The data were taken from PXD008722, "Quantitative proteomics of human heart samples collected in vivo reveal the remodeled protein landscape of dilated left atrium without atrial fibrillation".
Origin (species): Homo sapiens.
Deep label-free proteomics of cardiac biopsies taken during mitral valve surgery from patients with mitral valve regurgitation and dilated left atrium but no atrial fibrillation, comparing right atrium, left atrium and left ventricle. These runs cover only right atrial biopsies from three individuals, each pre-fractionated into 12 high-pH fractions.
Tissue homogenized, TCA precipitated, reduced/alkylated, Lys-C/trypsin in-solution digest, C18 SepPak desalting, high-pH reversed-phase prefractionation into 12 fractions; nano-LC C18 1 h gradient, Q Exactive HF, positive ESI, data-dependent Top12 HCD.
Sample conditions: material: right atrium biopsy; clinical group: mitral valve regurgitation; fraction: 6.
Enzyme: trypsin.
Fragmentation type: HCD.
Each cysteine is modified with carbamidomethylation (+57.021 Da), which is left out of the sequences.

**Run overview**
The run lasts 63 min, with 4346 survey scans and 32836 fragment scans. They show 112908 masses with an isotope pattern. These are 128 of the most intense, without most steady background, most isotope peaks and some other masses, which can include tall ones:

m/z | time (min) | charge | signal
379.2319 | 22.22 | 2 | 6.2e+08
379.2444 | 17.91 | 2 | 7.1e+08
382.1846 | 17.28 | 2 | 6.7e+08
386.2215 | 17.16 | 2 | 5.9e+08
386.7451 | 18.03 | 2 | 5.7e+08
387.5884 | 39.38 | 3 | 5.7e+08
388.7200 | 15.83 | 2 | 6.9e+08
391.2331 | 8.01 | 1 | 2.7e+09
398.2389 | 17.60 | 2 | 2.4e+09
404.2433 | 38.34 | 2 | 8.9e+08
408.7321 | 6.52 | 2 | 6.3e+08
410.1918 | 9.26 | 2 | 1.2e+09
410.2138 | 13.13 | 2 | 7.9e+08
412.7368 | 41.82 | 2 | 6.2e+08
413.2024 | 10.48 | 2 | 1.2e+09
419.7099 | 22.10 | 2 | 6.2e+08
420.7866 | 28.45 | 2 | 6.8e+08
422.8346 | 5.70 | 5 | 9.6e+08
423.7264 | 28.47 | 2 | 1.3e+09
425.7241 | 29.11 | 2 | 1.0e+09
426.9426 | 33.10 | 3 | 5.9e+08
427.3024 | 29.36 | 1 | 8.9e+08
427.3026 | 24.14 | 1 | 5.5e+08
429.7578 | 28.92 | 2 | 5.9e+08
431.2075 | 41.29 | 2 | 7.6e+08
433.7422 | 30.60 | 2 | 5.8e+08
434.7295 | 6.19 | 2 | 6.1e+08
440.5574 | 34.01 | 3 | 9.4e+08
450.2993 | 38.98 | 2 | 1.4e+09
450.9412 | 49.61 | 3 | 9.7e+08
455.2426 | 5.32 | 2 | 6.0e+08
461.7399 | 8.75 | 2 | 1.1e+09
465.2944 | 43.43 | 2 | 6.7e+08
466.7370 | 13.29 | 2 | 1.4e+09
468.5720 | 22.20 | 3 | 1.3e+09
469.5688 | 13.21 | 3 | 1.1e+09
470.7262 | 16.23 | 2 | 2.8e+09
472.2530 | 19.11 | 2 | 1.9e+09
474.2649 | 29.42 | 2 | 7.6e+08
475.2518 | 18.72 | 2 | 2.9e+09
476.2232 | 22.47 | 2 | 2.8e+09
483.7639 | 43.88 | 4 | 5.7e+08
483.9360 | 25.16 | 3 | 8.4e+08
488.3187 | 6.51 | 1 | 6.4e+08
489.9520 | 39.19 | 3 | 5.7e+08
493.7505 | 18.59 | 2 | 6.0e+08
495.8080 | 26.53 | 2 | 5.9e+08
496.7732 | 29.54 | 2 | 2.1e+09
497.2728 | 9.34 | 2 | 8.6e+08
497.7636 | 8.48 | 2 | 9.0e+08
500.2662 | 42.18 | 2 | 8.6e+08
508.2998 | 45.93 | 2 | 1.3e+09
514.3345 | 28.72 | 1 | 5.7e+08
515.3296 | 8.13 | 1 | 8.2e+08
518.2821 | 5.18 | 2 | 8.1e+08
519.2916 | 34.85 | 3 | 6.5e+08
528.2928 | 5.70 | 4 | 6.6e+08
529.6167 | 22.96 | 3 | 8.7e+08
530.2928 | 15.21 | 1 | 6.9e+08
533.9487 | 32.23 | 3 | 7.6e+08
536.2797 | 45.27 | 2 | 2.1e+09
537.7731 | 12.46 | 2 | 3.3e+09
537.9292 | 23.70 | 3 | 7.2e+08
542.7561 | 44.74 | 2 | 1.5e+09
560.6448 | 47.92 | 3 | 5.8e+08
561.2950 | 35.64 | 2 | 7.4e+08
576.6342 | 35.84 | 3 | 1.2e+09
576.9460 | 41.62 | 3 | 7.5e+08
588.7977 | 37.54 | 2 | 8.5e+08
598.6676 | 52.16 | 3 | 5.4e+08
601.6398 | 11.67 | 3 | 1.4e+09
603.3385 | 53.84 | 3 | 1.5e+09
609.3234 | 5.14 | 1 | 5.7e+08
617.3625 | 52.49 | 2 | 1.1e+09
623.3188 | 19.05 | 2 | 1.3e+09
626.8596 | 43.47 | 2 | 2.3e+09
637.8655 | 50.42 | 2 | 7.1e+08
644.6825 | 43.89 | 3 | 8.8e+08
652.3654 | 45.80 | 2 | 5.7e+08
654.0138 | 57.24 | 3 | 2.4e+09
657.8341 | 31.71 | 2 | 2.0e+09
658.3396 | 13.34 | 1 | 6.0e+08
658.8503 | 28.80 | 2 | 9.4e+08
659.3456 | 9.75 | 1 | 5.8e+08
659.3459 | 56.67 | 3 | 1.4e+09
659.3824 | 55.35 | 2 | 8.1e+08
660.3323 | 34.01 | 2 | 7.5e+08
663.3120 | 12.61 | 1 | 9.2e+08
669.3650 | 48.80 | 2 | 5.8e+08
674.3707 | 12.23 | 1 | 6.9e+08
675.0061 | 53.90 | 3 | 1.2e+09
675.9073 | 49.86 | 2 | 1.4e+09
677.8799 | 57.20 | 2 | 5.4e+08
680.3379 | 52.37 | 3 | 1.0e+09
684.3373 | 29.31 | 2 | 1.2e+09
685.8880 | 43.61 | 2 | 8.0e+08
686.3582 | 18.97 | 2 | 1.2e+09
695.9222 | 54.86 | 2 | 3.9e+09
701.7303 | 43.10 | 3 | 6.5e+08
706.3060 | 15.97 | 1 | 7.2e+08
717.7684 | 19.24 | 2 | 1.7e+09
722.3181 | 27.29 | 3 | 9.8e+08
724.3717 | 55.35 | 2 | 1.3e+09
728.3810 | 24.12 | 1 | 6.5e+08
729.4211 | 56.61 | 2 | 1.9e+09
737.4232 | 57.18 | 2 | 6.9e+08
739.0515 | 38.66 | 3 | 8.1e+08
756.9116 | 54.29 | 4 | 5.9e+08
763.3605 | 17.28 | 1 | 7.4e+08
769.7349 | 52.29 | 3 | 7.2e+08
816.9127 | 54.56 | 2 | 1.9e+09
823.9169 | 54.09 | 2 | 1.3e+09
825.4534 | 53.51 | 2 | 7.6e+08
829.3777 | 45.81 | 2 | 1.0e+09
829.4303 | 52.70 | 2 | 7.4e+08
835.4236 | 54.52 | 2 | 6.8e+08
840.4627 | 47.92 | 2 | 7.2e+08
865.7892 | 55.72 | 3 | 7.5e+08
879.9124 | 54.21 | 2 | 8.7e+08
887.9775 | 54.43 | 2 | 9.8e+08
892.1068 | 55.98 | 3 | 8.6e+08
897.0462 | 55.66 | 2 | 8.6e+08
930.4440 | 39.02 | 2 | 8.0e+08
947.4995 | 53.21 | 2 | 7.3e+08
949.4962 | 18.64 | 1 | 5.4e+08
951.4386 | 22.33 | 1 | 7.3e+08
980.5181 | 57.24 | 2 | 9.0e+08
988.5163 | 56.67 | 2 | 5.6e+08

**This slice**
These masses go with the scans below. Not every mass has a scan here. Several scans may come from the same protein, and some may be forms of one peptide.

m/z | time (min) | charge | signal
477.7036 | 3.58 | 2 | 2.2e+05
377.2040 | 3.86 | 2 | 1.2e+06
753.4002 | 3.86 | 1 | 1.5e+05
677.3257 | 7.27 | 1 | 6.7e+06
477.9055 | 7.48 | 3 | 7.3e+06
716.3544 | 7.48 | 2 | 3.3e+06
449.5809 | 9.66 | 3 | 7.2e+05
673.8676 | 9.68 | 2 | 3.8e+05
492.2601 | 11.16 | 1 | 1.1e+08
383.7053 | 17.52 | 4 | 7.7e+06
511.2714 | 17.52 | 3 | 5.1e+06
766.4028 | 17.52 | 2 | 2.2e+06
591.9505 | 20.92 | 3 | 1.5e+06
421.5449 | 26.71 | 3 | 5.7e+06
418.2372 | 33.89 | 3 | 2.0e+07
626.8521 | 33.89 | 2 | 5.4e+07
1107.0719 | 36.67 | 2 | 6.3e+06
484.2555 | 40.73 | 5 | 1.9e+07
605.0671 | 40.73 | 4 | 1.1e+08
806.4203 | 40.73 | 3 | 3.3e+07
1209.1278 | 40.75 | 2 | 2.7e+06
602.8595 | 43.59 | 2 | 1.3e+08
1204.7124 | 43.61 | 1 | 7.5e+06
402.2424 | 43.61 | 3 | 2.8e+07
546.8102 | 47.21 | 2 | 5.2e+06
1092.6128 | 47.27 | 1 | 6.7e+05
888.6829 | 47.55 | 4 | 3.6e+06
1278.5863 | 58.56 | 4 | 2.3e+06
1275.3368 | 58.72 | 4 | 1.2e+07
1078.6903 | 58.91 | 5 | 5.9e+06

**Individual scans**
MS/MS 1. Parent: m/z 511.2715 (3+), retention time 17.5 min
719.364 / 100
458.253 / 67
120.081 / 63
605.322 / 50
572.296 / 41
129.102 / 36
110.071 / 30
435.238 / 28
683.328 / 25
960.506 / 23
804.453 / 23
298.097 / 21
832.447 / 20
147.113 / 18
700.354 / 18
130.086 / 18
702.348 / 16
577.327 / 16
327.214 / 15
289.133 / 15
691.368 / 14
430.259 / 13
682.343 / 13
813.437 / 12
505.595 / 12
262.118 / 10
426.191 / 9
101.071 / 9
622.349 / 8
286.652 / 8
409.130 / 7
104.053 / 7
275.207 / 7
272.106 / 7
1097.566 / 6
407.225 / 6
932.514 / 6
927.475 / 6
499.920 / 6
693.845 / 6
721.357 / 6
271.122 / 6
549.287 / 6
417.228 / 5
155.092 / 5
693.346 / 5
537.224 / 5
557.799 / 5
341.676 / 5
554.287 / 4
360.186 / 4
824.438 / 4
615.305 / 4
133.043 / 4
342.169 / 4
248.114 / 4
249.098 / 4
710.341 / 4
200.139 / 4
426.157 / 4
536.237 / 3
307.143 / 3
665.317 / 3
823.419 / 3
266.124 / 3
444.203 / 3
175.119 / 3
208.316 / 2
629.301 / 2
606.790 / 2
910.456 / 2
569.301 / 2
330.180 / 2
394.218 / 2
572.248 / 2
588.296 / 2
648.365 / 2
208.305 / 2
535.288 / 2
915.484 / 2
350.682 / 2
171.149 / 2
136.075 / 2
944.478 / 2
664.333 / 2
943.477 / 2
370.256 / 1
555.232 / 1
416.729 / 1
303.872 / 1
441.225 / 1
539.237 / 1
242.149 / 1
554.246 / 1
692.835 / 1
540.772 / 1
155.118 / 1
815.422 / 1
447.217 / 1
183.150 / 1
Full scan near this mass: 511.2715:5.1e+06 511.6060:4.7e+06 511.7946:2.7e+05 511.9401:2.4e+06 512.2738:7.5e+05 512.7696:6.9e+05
Possible sequences:
* RLGMFNIQHCKK (0.99)
From: Alpha-1-antitrypsin (SERPINA1, P01009)
Peak annotations: [(101.07, "Q immonium"), (104.05, "M immonium"), (110.07, "H immonium"), (120.08, "F immonium"), (129.10, "y1-H2O"), (130.09, "y1-NH3"), (133.04, "C(cam) immonium"), (147.11, "y1"), (242.15, "int(IQ)"), (262.12, "int(FN)"), (266.12, "int(QH)"), (275.21, "y2"), (286.65, "y4 2+"), (289.13, "int(CK)"), (298.10, "int(HC)"), (327.21, "b3"), (342.17, "y5-NH3 2+"), (350.68, "y5 2+"), (360.19, "b6 2+"), (407.23, "y6 2+"), (416.73, "b7 2+"), (417.23, "y3-H2O"), (426.16, "int(QHC)"), (426.19, "int(HCK)"), (430.26, "a4"), (435.24, "y3"), (441.23, "b4-NH3"), (458.25, "b4"), (505.60, "precursor-NH3 3+"), (539.24, "int(IQHC)"), (540.77, "b9-NH3 2+"), (549.29, "b9 2+"), (554.25, "int(QHCK)"), (554.29, "y4-H2O"), (572.30, "y4"), (577.33, "a5"), (588.30, "b5-NH3"), (605.32, "b5"), (629.30, "b10 2+"), (683.33, "y5-NH3"), (691.37, "a6"), (693.35, "b11 2+"), (693.85, "b11 2+ 13C"), (700.35, "y5"), (719.36, "b6"), (804.45, "a7"), (813.44, "y6"), (815.42, "b7-NH3"), (832.45, "b7"), (910.46, "y7-NH3"), (927.48, "y7"), (932.51, "a8"), (943.48, "b8-NH3"), (944.48, "b8-NH3 13C"), (960.51, "b8"), (1097.57, "b9")]

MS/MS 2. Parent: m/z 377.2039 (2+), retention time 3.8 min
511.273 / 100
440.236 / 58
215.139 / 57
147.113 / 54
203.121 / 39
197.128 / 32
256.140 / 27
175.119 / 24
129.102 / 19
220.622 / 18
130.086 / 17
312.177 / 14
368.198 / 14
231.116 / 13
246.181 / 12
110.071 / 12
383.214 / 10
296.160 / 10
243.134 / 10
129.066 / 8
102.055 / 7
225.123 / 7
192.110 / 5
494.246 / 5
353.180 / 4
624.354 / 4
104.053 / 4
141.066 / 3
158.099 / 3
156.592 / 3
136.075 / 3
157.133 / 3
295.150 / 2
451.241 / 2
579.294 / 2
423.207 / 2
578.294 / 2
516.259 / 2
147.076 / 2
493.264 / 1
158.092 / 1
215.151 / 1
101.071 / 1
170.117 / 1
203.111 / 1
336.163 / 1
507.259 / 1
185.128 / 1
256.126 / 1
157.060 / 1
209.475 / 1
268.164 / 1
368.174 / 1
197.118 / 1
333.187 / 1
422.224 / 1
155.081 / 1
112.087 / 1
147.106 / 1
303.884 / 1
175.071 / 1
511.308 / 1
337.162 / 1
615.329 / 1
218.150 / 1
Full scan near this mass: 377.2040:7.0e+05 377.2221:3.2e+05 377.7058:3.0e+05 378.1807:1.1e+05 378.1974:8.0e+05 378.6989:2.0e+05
Possible sequences:
* ELAGAHR (0.99)
From: BRCA2 and CDKN1A-interacting protein (BCCIP, Q9P287)
Peak annotations: [(101.07, "int(AG-CO)"), (102.06, "a1"), (110.07, "H immonium"), (112.09, "R-NH3 immonium"), (129.07, "int(AG)"), (157.13, "int(LA-CO)"), (158.09, "y1-NH3"), (175.12, "y1"), (185.13, "int(LA)"), (215.14, "a2"), (220.62, "y4 2+"), (225.12, "b2-H2O"), (243.13, "b2"), (256.14, "y5 2+"), (295.15, "y2-NH3"), (296.16, "b3-H2O"), (312.18, "y2"), (337.16, "int(AGAH)"), (353.18, "b4-H2O"), (368.20, "precursor-H2O 2+"), (383.21, "y3"), (422.22, "y4-H2O"), (423.21, "y4-NH3"), (440.24, "y4"), (494.25, "y5-NH3"), (511.27, "y5"), (579.29, "b6"), (624.35, "y6")]

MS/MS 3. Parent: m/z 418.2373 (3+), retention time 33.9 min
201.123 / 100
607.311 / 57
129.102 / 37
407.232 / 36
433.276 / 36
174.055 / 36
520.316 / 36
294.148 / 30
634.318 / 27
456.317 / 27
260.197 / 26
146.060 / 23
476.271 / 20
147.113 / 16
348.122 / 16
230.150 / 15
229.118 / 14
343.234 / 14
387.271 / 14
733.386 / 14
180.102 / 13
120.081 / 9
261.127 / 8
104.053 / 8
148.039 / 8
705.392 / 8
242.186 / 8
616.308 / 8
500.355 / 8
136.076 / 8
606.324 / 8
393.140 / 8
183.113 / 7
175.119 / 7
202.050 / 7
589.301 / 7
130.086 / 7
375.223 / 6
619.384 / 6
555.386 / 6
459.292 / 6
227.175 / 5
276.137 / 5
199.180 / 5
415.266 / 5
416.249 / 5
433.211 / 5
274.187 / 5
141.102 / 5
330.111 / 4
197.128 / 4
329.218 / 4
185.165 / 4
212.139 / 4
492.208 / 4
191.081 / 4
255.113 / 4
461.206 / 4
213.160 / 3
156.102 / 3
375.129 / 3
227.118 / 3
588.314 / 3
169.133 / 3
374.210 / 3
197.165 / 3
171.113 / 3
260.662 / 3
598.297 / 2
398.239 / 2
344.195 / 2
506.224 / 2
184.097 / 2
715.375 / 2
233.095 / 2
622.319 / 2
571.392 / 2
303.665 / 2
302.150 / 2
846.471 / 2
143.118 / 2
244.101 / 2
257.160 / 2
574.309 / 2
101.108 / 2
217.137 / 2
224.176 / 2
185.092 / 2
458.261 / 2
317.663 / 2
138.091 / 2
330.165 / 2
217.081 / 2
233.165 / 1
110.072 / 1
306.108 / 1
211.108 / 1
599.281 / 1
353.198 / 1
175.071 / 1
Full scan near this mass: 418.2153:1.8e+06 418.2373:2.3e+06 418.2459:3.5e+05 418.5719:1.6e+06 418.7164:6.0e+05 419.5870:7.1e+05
Possible sequences:
* KLSSW[+31.9898]VLLM[+15.9949]K (0.90)
From: Alpha-1-antitrypsin (SERPINA1, P01009)
Peak annotations: [(101.11, "a1"), (104.05, "M immonium"), (129.10, "y1-H2O"), (130.09, "y1-NH3"), (147.11, "y1"), (224.18, "b2-H2O"), (230.15, "y2-CH4SO"), (242.19, "b2"), (260.66, "y4 2+"), (276.14, "y2-H2O"), (294.15, "y2"), (317.66, "b5 2+"), (329.22, "b3"), (343.23, "y3-CH4SO"), (374.21, "int(LLM[+15.9949])"), (375.13, "int(SSW[+31.9898]-H2O)"), (393.14, "int(SSW[+31.9898])"), (398.24, "b4-H2O"), (407.23, "y3"), (416.25, "b4"), (456.32, "y4-CH4SO"), (492.21, "int(SSW[+31.9898]V)"), (506.22, "int(LSSW[+31.9898])"), (520.32, "y4"), (555.39, "y5-CH4SO"), (606.32, "a5"), (616.31, "b5-H2O"), (619.38, "y5"), (634.32, "b5"), (705.39, "a6"), (715.38, "b6-H2O"), (733.39, "b6"), (846.47, "b7")]

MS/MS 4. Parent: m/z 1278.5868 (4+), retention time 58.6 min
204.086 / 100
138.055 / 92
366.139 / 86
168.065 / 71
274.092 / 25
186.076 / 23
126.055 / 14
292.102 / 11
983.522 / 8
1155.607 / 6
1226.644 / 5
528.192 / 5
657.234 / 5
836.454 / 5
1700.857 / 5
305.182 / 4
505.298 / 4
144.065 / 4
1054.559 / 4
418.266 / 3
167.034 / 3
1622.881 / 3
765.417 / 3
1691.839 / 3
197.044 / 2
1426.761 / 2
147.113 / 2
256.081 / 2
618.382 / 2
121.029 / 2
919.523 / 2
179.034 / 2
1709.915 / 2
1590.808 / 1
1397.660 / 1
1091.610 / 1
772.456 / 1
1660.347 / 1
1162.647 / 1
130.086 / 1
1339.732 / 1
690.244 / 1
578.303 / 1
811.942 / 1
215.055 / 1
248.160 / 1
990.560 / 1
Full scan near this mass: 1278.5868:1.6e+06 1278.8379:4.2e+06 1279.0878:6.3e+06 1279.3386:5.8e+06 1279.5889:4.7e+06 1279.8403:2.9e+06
Possible sequences: unidentified

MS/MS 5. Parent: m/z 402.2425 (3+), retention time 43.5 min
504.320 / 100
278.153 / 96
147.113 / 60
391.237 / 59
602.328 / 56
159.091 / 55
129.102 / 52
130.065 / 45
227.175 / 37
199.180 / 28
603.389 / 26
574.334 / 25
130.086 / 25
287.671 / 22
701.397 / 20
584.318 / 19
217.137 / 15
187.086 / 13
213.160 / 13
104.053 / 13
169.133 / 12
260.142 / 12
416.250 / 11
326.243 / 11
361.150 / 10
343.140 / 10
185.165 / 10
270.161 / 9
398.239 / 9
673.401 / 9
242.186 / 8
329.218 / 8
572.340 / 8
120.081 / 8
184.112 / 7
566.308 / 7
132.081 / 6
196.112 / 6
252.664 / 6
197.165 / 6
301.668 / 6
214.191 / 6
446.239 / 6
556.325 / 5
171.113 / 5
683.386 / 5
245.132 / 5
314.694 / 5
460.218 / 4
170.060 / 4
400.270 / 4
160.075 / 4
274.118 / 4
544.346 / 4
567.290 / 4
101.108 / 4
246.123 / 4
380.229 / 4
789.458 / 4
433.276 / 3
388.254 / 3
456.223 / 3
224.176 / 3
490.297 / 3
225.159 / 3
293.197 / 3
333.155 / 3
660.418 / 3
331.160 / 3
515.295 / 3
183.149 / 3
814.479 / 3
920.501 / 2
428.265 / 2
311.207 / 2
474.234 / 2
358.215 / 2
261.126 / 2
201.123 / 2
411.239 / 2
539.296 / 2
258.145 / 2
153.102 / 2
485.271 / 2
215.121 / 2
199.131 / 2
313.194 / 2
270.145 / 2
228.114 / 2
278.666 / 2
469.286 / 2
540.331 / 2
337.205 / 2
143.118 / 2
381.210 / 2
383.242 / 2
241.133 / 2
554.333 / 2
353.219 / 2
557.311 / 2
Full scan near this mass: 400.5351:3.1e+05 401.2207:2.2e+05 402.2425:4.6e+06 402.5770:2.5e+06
Relative to scan 3, the neutral mass is about 47.98 Da lighter. The peaks in common include that scan's b2, b3, b4 and y1.
Possible sequences:
* KLSSWVLLMK (0.99)
From: Alpha-1-antitrypsin (SERPINA1, P01009)
Peak annotations: [(101.11, "a1"), (104.05, "M immonium"), (129.10, "y1-H2O"), (130.09, "y1-NH3"), (147.11, "y1"), (159.09, "W immonium"), (185.17, "int(VL-CO)"), (199.18, "int(LL-CO)"), (201.12, "int(LS)"), (213.16, "int(VL)"), (214.19, "a2"), (217.14, "int(LM-CO)"), (224.18, "b2-H2O"), (225.16, "b2-NH3"), (227.18, "int(LL)"), (242.19, "b2"), (245.13, "int(LM)"), (246.12, "int(SW-CO)"), (252.66, "y4 2+"), (260.14, "y2-H2O"), (261.13, "y2-NH3"), (274.12, "int(SW)"), (278.15, "y2"), (301.67, "b5 2+"), (311.21, "b3-H2O"), (326.24, "int(VLL)"), (329.22, "b3"), (343.14, "int(SSW-H2O)"), (358.22, "int(LLM)"), (361.15, "int(SSW)"), (388.25, "a4"), (391.24, "y3"), (398.24, "b4-H2O"), (416.25, "b4"), (460.22, "int(SSWV)"), (474.23, "int(LSSW)"), (504.32, "y4"), (574.33, "a5"), (584.32, "b5-H2O"), (602.33, "b5"), (603.39, "y5"), (673.40, "a6"), (683.39, "b6-H2O"), (701.40, "b6"), (814.48, "b7")]

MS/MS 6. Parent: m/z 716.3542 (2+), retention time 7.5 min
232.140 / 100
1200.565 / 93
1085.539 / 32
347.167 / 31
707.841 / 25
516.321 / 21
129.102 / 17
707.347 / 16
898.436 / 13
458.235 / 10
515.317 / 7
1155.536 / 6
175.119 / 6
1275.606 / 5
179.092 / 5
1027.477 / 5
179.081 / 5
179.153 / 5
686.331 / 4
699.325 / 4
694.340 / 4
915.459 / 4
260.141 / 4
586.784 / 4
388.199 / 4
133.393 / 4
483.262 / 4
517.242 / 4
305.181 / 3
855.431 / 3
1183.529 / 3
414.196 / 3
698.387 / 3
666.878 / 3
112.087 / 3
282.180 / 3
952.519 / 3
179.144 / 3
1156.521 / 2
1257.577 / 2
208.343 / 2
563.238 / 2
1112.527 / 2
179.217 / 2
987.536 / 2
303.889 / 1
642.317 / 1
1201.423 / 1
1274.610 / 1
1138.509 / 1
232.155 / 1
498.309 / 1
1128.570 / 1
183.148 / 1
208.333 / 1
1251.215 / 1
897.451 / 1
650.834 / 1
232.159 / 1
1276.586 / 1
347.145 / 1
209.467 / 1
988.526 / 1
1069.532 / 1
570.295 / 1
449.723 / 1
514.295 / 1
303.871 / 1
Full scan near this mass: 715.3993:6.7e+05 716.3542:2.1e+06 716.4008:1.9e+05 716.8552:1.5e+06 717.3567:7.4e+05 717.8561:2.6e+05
Possible sequences:
* MKQEPVRTDDGR (0.99)
From: Rho-related GTP-binding protein RhoB (RHOB, P62745)
Peak annotations: [(112.09, "R-NH3 immonium"), (175.12, "y1"), (232.14, "y2"), (260.14, "b2"), (347.17, "y3"), (388.20, "b3"), (449.72, "y8-NH3 2+"), (458.24, "y8 2+"), (517.24, "b4"), (563.24, "y5"), (586.78, "y10 2+"), (642.32, "y11-NH3 2+"), (650.83, "y11 2+"), (707.35, "precursor-H2O 2+"), (707.84, "precursor-NH3 2+"), (897.45, "y8-H2O"), (898.44, "y8-NH3"), (915.46, "y8"), (1027.48, "y9-NH3"), (1085.54, "b9"), (1155.54, "y10-NH3"), (1183.53, "b10-NH3"), (1200.57, "b10"), (1257.58, "b11")]

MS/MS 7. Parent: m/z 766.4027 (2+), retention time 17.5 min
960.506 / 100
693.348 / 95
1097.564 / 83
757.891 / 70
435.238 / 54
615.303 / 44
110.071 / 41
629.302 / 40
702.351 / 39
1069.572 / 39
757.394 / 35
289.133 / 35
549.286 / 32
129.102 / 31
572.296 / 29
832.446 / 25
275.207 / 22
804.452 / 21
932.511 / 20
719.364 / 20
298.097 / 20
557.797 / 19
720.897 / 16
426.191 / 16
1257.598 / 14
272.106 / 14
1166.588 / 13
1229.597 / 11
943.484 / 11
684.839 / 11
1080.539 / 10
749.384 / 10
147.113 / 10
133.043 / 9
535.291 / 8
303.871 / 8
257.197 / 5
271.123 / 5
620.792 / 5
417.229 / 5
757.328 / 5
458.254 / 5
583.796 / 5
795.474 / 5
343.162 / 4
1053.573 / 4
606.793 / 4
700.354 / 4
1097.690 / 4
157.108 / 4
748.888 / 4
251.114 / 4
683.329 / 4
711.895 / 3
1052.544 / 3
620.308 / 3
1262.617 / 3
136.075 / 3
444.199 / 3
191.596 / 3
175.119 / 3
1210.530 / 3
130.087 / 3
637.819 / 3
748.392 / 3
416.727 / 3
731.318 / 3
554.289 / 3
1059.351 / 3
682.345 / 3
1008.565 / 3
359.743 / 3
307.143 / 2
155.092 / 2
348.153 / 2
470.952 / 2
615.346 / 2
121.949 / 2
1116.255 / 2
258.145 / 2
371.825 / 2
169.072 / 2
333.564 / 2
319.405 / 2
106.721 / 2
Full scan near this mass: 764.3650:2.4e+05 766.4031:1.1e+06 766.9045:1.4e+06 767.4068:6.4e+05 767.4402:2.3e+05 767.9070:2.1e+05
Same neutral mass as scan 1, at another charge and at about the same time. Recurring here: that scan's b9 2+, b10 2+, b11 2+, y1, y2, y3, y4 and y5.
Possible sequences:
* RLGMFNIQHCKK (0.99)
From: Alpha-1-antitrypsin (SERPINA1, P01009)
Peak annotations: [(110.07, "H immonium"), (129.10, "y1-H2O"), (130.09, "y1-NH3"), (133.04, "C(cam) immonium"), (147.11, "y1"), (257.20, "y2-H2O"), (275.21, "y2"), (289.13, "int(CK)"), (298.10, "int(HC)"), (416.73, "b7 2+"), (417.23, "y3-H2O"), (426.19, "int(HCK)"), (435.24, "y3"), (458.25, "b4"), (549.29, "b9 2+"), (554.29, "y4-H2O"), (572.30, "y4"), (620.79, "b10-NH3 2+"), (629.30, "b10 2+"), (683.33, "y5-NH3"), (684.84, "b11-NH3 2+"), (693.35, "b11 2+"), (700.35, "y5"), (719.36, "b6"), (757.39, "precursor-H2O 2+"), (757.89, "precursor-NH3 2+"), (804.45, "a7"), (832.45, "b7"), (932.51, "a8"), (943.48, "b8-NH3"), (960.51, "b8"), (1069.57, "a9"), (1080.54, "b9-NH3"), (1097.56, "b9"), (1229.60, "a10"), (1257.60, "b10"), (1262.62, "y10")]

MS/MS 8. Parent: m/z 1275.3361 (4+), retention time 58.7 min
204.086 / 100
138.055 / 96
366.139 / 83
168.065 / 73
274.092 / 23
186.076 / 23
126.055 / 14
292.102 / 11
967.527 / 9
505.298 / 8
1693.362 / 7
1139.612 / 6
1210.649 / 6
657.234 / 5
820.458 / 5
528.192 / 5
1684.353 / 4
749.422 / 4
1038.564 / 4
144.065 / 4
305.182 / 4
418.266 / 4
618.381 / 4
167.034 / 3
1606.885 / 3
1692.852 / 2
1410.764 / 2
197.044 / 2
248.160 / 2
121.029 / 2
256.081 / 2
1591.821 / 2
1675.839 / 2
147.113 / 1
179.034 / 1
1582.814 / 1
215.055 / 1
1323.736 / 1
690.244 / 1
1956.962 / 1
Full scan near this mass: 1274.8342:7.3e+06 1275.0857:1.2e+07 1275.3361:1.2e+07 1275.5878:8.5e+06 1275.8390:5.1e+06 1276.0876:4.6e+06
Possible sequences: no reliable match

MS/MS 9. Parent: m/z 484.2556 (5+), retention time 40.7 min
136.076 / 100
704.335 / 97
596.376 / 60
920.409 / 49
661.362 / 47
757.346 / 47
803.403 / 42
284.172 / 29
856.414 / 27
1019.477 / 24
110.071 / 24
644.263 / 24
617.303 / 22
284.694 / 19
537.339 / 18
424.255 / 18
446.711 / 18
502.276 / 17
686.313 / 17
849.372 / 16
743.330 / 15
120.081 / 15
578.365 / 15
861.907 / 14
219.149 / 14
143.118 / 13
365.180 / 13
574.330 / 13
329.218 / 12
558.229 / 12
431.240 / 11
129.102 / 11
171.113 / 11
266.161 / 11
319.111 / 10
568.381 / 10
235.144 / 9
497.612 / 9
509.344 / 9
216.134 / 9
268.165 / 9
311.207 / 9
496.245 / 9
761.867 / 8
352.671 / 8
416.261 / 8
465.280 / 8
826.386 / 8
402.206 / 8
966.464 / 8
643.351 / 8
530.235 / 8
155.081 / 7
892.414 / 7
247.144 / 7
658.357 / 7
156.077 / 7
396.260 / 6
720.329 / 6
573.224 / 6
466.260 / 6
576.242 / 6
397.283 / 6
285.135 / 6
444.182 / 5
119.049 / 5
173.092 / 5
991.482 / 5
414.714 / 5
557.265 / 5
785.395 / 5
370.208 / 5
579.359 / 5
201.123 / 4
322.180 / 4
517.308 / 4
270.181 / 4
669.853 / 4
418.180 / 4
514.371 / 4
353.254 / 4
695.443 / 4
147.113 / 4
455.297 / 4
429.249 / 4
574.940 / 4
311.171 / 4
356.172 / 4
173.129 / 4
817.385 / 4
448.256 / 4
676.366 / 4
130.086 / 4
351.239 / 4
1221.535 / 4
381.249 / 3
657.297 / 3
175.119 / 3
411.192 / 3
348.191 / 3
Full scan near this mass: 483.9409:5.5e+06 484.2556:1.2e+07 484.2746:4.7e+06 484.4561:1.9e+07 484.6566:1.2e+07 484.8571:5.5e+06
Possible sequences:
* SKLPGIVAEGRDDLYVSDAFHK (0.99)
From: Antithrombin-III (SERPINC1, P01008)
Peak annotations: [(110.07, "H immonium"), (120.08, "F immonium"), (129.10, "y1-H2O"), (130.09, "y1-NH3"), (136.08, "Y immonium"), (143.12, "int(GI-CO)"), (147.11, "y1"), (155.08, "int(PG)"), (171.11, "int(GI)"), (216.13, "b2"), (266.16, "y2-H2O"), (268.17, "int(LPG)"), (270.18, "int(GIV)"), (284.17, "y2"), (285.14, "int(FH)"), (311.21, "b3-H2O"), (329.22, "b3"), (352.67, "y6 2+"), (356.17, "int(AFH)"), (381.25, "int(LPGI)"), (396.26, "int(KLPG)"), (402.21, "y7 2+"), (431.24, "y3"), (444.18, "int(GRDD)"), (465.28, "b5-H2O"), (466.26, "b5-NH3"), (502.28, "y4"), (568.38, "a6"), (574.94, "y15 3+"), (578.37, "b6-H2O"), (596.38, "b6"), (617.30, "y5"), (669.85, "b13 2+"), (695.44, "b7"), (704.34, "y6"), (761.87, "y13 2+"), (785.40, "y7-H2O"), (803.40, "y7"), (817.39, "y14-H2O 2+"), (826.39, "y14 2+"), (861.91, "y15 2+"), (966.46, "y8")]
Probably mixed in: FVTVQTISGTGALR (3+), giving y1 175.12, b2 247.14, b3 348.19, y4 416.26, y5 517.31, y6 574.33, y7 661.36, b6 676.37

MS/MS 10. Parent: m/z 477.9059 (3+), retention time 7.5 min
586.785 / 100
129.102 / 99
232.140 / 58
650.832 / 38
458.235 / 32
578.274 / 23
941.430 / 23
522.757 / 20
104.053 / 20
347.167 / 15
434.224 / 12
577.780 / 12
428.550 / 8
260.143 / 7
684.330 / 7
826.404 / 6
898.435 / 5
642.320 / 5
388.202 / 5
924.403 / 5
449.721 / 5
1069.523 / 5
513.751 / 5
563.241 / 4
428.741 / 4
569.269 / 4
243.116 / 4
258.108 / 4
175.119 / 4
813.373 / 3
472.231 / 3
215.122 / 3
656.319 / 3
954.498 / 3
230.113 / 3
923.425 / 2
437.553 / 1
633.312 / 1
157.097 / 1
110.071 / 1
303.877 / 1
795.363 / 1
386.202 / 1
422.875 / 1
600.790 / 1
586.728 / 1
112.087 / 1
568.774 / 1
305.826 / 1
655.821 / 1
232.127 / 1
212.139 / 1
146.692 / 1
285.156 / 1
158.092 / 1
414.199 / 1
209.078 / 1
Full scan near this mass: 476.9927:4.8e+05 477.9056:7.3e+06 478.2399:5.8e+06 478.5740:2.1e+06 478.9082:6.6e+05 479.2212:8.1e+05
The same neutral mass as scan 6, at another charge and at about the same time. Recurring here: that scan's b3, y1, y2, y3, y5, y8 2+, y10 2+ and y11 2+.
Possible sequences:
* MKQEPVRTDDGR (0.99)
From: Rho-related GTP-binding protein RhoB (RHOB, P62745)
Peak annotations: [(104.05, "M immonium"), (112.09, "R-NH3 immonium"), (158.09, "y1-NH3"), (175.12, "y1"), (230.11, "int(QE-CO)"), (232.14, "y2"), (243.12, "b2-NH3"), (258.11, "int(QE)"), (260.14, "b2"), (347.17, "y3"), (386.20, "int(KQE)"), (388.20, "b3"), (434.22, "y11 3+"), (449.72, "y8-NH3 2+"), (458.24, "y8 2+"), (472.23, "precursor-NH3 3+"), (513.75, "y9-H2O 2+"), (522.76, "y9 2+"), (563.24, "y5"), (577.78, "y10-H2O 2+"), (578.27, "y10-NH3 2+"), (586.79, "y10 2+"), (600.79, "b10 2+"), (642.32, "y11-NH3 2+"), (650.83, "y11 2+"), (684.33, "int(PVRTDD)"), (898.44, "y8-NH3")]

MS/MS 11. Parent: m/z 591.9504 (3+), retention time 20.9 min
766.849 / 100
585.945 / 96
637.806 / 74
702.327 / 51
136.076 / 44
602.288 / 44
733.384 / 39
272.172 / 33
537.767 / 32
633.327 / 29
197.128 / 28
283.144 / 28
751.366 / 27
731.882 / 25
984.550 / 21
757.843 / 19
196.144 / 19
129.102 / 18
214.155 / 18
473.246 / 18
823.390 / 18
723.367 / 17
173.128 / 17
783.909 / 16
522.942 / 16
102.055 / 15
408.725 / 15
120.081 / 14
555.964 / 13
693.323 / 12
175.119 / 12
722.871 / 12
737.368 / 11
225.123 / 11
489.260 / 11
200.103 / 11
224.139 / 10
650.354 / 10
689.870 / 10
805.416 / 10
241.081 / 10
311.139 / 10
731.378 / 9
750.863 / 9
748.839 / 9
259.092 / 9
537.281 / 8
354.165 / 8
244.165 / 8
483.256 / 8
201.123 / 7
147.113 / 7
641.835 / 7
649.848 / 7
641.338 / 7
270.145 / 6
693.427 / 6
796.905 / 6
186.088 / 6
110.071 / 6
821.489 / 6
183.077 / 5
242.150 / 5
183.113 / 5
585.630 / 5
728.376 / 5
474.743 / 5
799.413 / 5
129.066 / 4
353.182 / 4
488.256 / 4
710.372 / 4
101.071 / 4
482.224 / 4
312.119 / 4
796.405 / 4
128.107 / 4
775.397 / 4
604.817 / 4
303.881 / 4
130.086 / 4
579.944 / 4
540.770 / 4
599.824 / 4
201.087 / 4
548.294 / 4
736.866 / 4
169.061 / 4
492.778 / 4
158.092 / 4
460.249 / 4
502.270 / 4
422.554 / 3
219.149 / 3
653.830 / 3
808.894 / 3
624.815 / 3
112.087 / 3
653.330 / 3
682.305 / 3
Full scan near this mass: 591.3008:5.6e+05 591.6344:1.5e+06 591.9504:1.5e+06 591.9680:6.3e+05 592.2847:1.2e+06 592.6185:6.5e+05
Possible sequences:
* QLEEAEEEASRAQAGR (0.99)
From: Myosin-14 (MYH14, Q7Z406)
Peak annotations: [(101.07, "a1"), (102.06, "E immonium"), (112.09, "R-NH3 immonium"), (129.07, "int(AG)"), (158.09, "y1-NH3"), (175.12, "y1"), (183.08, "int(EA-H2O)"), (200.10, "int(AQ)"), (201.09, "int(EA)"), (214.16, "a2"), (224.14, "b2-H2O"), (225.12, "b2-NH3"), (241.08, "int(EE-H2O)"), (242.15, "b2"), (259.09, "int(EE)"), (353.18, "b3-H2O"), (354.17, "b3-NH3"), (408.73, "y8 2+"), (473.25, "y9 2+"), (482.22, "b4-H2O"), (502.27, "y5"), (537.77, "y10 2+"), (585.95, "precursor-H2O 3+"), (602.29, "y11 2+"), (637.81, "y12 2+"), (682.31, "b6-H2O"), (693.32, "y13-H2O 2+"), (702.33, "y13 2+"), (728.38, "y7-NH3"), (757.84, "y14-H2O 2+"), (766.85, "y14 2+"), (799.41, "y8-NH3"), (823.39, "y15 2+")]

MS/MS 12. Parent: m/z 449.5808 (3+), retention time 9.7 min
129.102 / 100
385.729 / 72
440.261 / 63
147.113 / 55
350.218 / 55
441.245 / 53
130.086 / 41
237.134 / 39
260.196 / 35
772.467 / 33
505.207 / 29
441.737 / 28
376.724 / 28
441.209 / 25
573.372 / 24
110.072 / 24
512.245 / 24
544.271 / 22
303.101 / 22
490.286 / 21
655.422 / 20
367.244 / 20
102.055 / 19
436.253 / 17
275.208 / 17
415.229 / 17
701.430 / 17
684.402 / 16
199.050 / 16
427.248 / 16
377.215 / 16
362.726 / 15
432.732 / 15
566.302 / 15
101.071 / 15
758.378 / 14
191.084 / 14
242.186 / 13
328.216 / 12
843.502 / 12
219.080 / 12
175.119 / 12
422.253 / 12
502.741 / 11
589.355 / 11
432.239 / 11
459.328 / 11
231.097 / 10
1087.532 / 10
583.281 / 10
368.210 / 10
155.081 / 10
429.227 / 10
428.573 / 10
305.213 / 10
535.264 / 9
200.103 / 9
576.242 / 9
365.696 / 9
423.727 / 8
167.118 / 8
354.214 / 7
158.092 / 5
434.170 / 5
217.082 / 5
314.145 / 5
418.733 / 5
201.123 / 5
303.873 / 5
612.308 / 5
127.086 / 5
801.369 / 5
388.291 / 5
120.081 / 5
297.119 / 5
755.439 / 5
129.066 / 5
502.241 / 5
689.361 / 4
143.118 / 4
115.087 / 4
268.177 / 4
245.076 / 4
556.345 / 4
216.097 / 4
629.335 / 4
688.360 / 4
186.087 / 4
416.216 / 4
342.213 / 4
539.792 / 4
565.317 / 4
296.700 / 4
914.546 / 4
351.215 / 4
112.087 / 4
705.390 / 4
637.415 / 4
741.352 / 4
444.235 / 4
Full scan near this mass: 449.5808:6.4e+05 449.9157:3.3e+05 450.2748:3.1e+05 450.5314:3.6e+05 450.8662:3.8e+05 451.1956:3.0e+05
Possible sequences:
* SKREQEVTELK (0.99)
From: Myosin-14 (MYH14, Q7Z406)
Peak annotations: [(101.07, "Q immonium"), (102.06, "E immonium"), (112.09, "R-NH3 immonium"), (129.10, "y1-H2O"), (130.09, "y1-NH3"), (147.11, "y1"), (237.13, "y4-NH3 2+"), (242.19, "y2-H2O"), (260.20, "y2"), (423.73, "y7 2+"), (429.23, "b7 2+"), (490.29, "y4"), (535.26, "b9-H2O 2+"), (544.27, "b9 2+"), (566.30, "y9 2+"), (589.36, "y5"), (612.31, "b5-NH3"), (629.34, "b5"), (741.35, "b6-NH3"), (758.38, "b6"), (1087.53, "b9")]
Probably mixed in: M[+15.9949]ATNAAAQNAIKK (3+), giving b2 219.08, y2 275.21, y3 388.29, b4 434.17, y4 459.33, b5 505.21, y5 573.37, b6 576.24, y6 701.43, y7 772.47, y8 843.50, y9 914.55

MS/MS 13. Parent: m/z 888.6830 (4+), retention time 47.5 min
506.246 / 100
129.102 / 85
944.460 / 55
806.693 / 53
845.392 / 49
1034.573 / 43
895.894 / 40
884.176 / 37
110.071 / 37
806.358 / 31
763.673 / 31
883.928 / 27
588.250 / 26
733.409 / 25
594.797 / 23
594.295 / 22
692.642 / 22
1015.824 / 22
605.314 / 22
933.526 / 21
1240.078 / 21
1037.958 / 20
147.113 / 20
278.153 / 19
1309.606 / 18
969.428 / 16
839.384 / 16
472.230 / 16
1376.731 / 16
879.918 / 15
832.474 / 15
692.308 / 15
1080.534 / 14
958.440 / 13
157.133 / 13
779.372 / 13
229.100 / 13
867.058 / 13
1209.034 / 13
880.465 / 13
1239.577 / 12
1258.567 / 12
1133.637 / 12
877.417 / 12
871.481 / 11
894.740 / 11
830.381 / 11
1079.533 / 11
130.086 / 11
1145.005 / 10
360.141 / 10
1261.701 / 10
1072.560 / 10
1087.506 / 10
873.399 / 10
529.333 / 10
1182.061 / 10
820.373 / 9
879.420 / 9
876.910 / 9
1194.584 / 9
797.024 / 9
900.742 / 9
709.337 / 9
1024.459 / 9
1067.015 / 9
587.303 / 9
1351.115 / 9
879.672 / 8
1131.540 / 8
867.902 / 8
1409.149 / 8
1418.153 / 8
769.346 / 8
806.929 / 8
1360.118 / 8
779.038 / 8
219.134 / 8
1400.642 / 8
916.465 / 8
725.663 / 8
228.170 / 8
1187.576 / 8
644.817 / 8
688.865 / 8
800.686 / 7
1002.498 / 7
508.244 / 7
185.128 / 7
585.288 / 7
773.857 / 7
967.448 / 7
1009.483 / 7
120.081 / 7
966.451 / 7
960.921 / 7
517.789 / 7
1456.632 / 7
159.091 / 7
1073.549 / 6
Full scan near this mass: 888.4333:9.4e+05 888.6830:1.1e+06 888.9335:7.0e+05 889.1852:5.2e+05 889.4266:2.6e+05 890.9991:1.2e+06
Possible sequences:
* WERPFEVKDTEEEDFHVDQVTTVKVPMMK as its M+2 isotope (0.99)
From: Alpha-1-antitrypsin (SERPINA1, P01009)
Peak annotations: [(110.07, "H immonium"), (120.08, "F immonium"), (129.10, "y1-H2O"), (130.09, "y1-NH3"), (147.11, "y1"), (159.09, "W immonium"), (228.17, "int(VK)"), (229.10, "int(PM)"), (278.15, "y2"), (360.14, "int(TEE)"), (472.23, "b3"), (506.25, "y4"), (517.79, "y9 2+"), (585.29, "b9-H2O 2+"), (594.30, "b9 2+"), (594.80, "b9 2+ 13C"), (605.31, "y5"), (644.82, "b10 2+"), (688.87, "y12 2+"), (692.31, "b16 3+"), (692.64, "b16 3+ 13C"), (709.34, "b11 2+"), (733.41, "y6"), (763.67, "b18 3+"), (773.86, "b12 2+"), (806.36, "b19 3+"), (806.69, "b19 3+ 13C"), (806.93, "y14 2+"), (832.47, "y7"), (839.38, "b20 3+"), (845.39, "b6"), (880.47, "y15 2+"), (883.93, "precursor-NH3 4+"), (884.18, "precursor-NH3 4+ 13C"), (895.89, "b14 2+"), (916.47, "a7"), (933.53, "y8"), (944.46, "b7"), (960.92, "b15-NH3 2+"), (969.43, "b15 2+"), (1002.50, "y17 2+"), (1034.57, "y9"), (1037.96, "b16 2+"), (1067.02, "y18 2+"), (1072.56, "b8"), (1131.54, "y19 2+"), (1133.64, "y10"), (1145.01, "b18 2+"), (1182.06, "y20 2+"), (1187.58, "b9"), (1209.03, "b19 2+"), (1239.58, "y21 2+"), (1240.08, "y21 2+ 13C"), (1258.57, "b20 2+"), (1261.70, "y11"), (1351.12, "b22-NH3 2+"), (1376.73, "y12"), (1400.64, "b11-NH3"), (1409.15, "b23 2+")]

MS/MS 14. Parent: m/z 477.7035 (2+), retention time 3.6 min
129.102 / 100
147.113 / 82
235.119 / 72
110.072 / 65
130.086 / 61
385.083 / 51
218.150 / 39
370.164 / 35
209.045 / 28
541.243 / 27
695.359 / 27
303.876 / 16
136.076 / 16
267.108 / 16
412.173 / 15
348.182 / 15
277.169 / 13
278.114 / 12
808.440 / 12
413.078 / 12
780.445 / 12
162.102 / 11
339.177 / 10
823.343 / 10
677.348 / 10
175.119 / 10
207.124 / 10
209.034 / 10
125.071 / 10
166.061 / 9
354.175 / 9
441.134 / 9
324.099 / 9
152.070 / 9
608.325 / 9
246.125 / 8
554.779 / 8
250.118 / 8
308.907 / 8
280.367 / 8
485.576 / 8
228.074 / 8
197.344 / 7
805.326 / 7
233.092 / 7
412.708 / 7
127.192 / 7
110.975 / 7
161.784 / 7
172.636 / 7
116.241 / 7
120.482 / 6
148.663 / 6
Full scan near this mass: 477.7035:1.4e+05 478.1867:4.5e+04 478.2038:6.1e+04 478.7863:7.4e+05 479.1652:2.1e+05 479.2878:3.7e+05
Possible sequences: unassigned

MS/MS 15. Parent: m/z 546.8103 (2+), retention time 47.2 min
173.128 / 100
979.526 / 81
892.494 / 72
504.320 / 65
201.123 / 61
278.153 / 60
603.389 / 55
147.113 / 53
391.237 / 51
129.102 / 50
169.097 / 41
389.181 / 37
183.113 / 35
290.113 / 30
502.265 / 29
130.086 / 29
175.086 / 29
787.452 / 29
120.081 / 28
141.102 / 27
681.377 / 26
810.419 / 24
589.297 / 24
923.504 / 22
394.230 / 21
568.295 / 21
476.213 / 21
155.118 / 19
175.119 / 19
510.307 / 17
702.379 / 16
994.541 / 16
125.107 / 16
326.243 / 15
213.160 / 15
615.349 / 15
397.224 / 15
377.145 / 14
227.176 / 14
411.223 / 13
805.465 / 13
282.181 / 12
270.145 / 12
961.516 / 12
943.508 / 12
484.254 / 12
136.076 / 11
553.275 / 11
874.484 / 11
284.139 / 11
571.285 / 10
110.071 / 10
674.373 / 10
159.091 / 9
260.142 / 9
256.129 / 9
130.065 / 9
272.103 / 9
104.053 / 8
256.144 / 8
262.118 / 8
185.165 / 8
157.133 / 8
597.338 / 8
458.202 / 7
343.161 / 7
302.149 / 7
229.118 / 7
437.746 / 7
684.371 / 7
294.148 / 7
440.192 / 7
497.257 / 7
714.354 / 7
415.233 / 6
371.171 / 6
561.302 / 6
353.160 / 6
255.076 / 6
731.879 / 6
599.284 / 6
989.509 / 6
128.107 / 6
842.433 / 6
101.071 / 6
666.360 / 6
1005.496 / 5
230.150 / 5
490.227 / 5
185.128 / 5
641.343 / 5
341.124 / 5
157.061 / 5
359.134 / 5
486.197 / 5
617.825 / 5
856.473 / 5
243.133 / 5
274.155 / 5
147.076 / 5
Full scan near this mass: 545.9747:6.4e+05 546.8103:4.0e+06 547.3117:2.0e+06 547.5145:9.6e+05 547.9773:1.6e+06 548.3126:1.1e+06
Against scan 5, this peptide measures about 112.10 Da lighter. Recurring here: scan 5's y1, y2, y3, y4 and y5. Shifted by that mass: that scan's b5 to 490.23 (b4 here), b6 to 589.30 (b5 here), b7 to 702.38 (b6 here).
Possible sequences:
* LSSW[+15.9949]VLLMK (0.90)
From: Alpha-1-antitrypsin (SERPINA1, P01009)
Peak annotations: [(104.05, "M immonium"), (129.10, "y1-H2O"), (130.09, "y1-NH3"), (147.11, "y1"), (159.09, "W immonium"), (173.13, "a2"), (183.11, "b2-H2O"), (185.17, "int(VL-CO)"), (201.12, "b2"), (213.16, "int(VL)"), (227.18, "int(LL)"), (260.14, "y2-H2O"), (262.12, "int(SW[+15.9949]-CO)"), (270.15, "b3-H2O"), (272.10, "int(SW[+15.9949]-H2O)"), (274.16, "int(W[+15.9949]V-CO)"), (278.15, "y2"), (290.11, "int(SW[+15.9949])"), (302.15, "int(W[+15.9949]V)"), (326.24, "int(VLL)"), (359.13, "int(SSW[+15.9949]-H2O)"), (371.17, "int(SW[+15.9949]V-H2O)"), (377.15, "int(SSW[+15.9949])"), (389.18, "int(SW[+15.9949]V)"), (391.24, "y3"), (415.23, "int(W[+15.9949]VL)"), (437.75, "y7-H2O 2+"), (476.21, "int(SSW[+15.9949]V)"), (490.23, "b4"), (502.27, "int(SW[+15.9949]VL)"), (504.32, "y4"), (561.30, "a5"), (571.29, "b5-H2O"), (589.30, "b5"), (603.39, "y5"), (684.37, "b6-H2O"), (702.38, "b6"), (805.47, "y6"), (874.48, "y7-H2O"), (892.49, "y7"), (961.52, "y8-H2O"), (979.53, "y8")]

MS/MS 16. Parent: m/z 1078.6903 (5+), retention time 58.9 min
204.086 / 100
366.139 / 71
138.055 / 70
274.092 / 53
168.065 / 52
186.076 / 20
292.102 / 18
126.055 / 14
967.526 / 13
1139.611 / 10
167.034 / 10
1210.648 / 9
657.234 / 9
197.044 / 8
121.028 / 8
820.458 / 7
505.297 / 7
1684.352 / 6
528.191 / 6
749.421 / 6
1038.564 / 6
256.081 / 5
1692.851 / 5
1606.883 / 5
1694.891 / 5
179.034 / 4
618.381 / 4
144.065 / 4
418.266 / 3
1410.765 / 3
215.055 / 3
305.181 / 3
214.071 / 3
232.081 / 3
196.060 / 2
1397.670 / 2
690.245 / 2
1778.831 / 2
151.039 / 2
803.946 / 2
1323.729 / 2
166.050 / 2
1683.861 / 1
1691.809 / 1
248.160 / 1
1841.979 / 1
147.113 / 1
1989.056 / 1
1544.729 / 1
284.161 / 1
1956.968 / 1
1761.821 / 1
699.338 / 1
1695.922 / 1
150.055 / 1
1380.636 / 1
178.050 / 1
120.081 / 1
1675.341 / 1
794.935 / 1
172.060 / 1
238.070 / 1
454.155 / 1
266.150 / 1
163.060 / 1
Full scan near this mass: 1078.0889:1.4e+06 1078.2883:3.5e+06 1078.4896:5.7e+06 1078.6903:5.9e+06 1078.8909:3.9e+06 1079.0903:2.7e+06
Possible sequences: no peptide assigned

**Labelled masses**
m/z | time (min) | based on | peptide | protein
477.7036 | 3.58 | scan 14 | unlabelled | -
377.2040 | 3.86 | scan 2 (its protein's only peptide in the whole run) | ELAGAHR | BCCIP (rests on one peptide)
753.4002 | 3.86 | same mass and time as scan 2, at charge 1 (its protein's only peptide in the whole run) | ELAGAHR | BCCIP (rests on one peptide)
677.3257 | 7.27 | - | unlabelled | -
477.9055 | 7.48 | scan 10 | MKQEPVRTDDGR | RHOB
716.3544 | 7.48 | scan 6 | MKQEPVRTDDGR | RHOB
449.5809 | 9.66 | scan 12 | SKREQEVTELK | MYH14
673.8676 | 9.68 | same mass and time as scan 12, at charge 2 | SKREQEVTELK | MYH14
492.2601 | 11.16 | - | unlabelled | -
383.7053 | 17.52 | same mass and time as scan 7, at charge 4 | RLGMFNIQHCKK | SERPINA1
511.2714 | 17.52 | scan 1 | RLGMFNIQHCKK | SERPINA1
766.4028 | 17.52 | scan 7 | RLGMFNIQHCKK | SERPINA1
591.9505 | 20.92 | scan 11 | QLEEAEEEASRAQAGR | MYH14
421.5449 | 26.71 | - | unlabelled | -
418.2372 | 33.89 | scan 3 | KLSSW[+31.9898]VLLM[+15.9949]K | SERPINA1
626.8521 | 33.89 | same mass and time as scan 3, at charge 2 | KLSSW[+31.9898]VLLM[+15.9949]K | SERPINA1
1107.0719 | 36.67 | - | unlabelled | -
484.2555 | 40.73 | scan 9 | SKLPGIVAEGRDDLYVSDAFHK | SERPINC1
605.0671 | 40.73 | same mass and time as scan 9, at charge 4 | SKLPGIVAEGRDDLYVSDAFHK | SERPINC1
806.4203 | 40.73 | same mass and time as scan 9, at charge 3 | SKLPGIVAEGRDDLYVSDAFHK | SERPINC1
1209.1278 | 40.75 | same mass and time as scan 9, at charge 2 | SKLPGIVAEGRDDLYVSDAFHK | SERPINC1
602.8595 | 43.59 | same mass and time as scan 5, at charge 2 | KLSSWVLLMK | SERPINA1
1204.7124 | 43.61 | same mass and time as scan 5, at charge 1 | KLSSWVLLMK | SERPINA1
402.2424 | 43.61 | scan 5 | KLSSWVLLMK | SERPINA1
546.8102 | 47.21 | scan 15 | LSSW[+15.9949]VLLMK | SERPINA1
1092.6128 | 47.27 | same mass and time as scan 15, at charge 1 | LSSW[+15.9949]VLLMK | SERPINA1
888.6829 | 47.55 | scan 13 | WERPFEVKDTEEEDFHVDQVTTVKVPMMK as its M+2 isotope | SERPINA1
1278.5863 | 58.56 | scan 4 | unlabelled | -
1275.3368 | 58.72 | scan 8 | unlabelled | -
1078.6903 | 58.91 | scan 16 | unlabelled | -

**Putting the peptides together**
- Scans 1, 3, 5, 7, 13 and 15: 4 peptides of Alpha-1-antitrypsin (SERPINA1, P01009). These scans cover residues 218-267 of its 418 residues.
- Scans 11 and 12: 2 peptides of Myosin-14 (MYH14, Q7Z406). These scans cover residues 1187-1197 and 1902-1917 of its 1995 residues.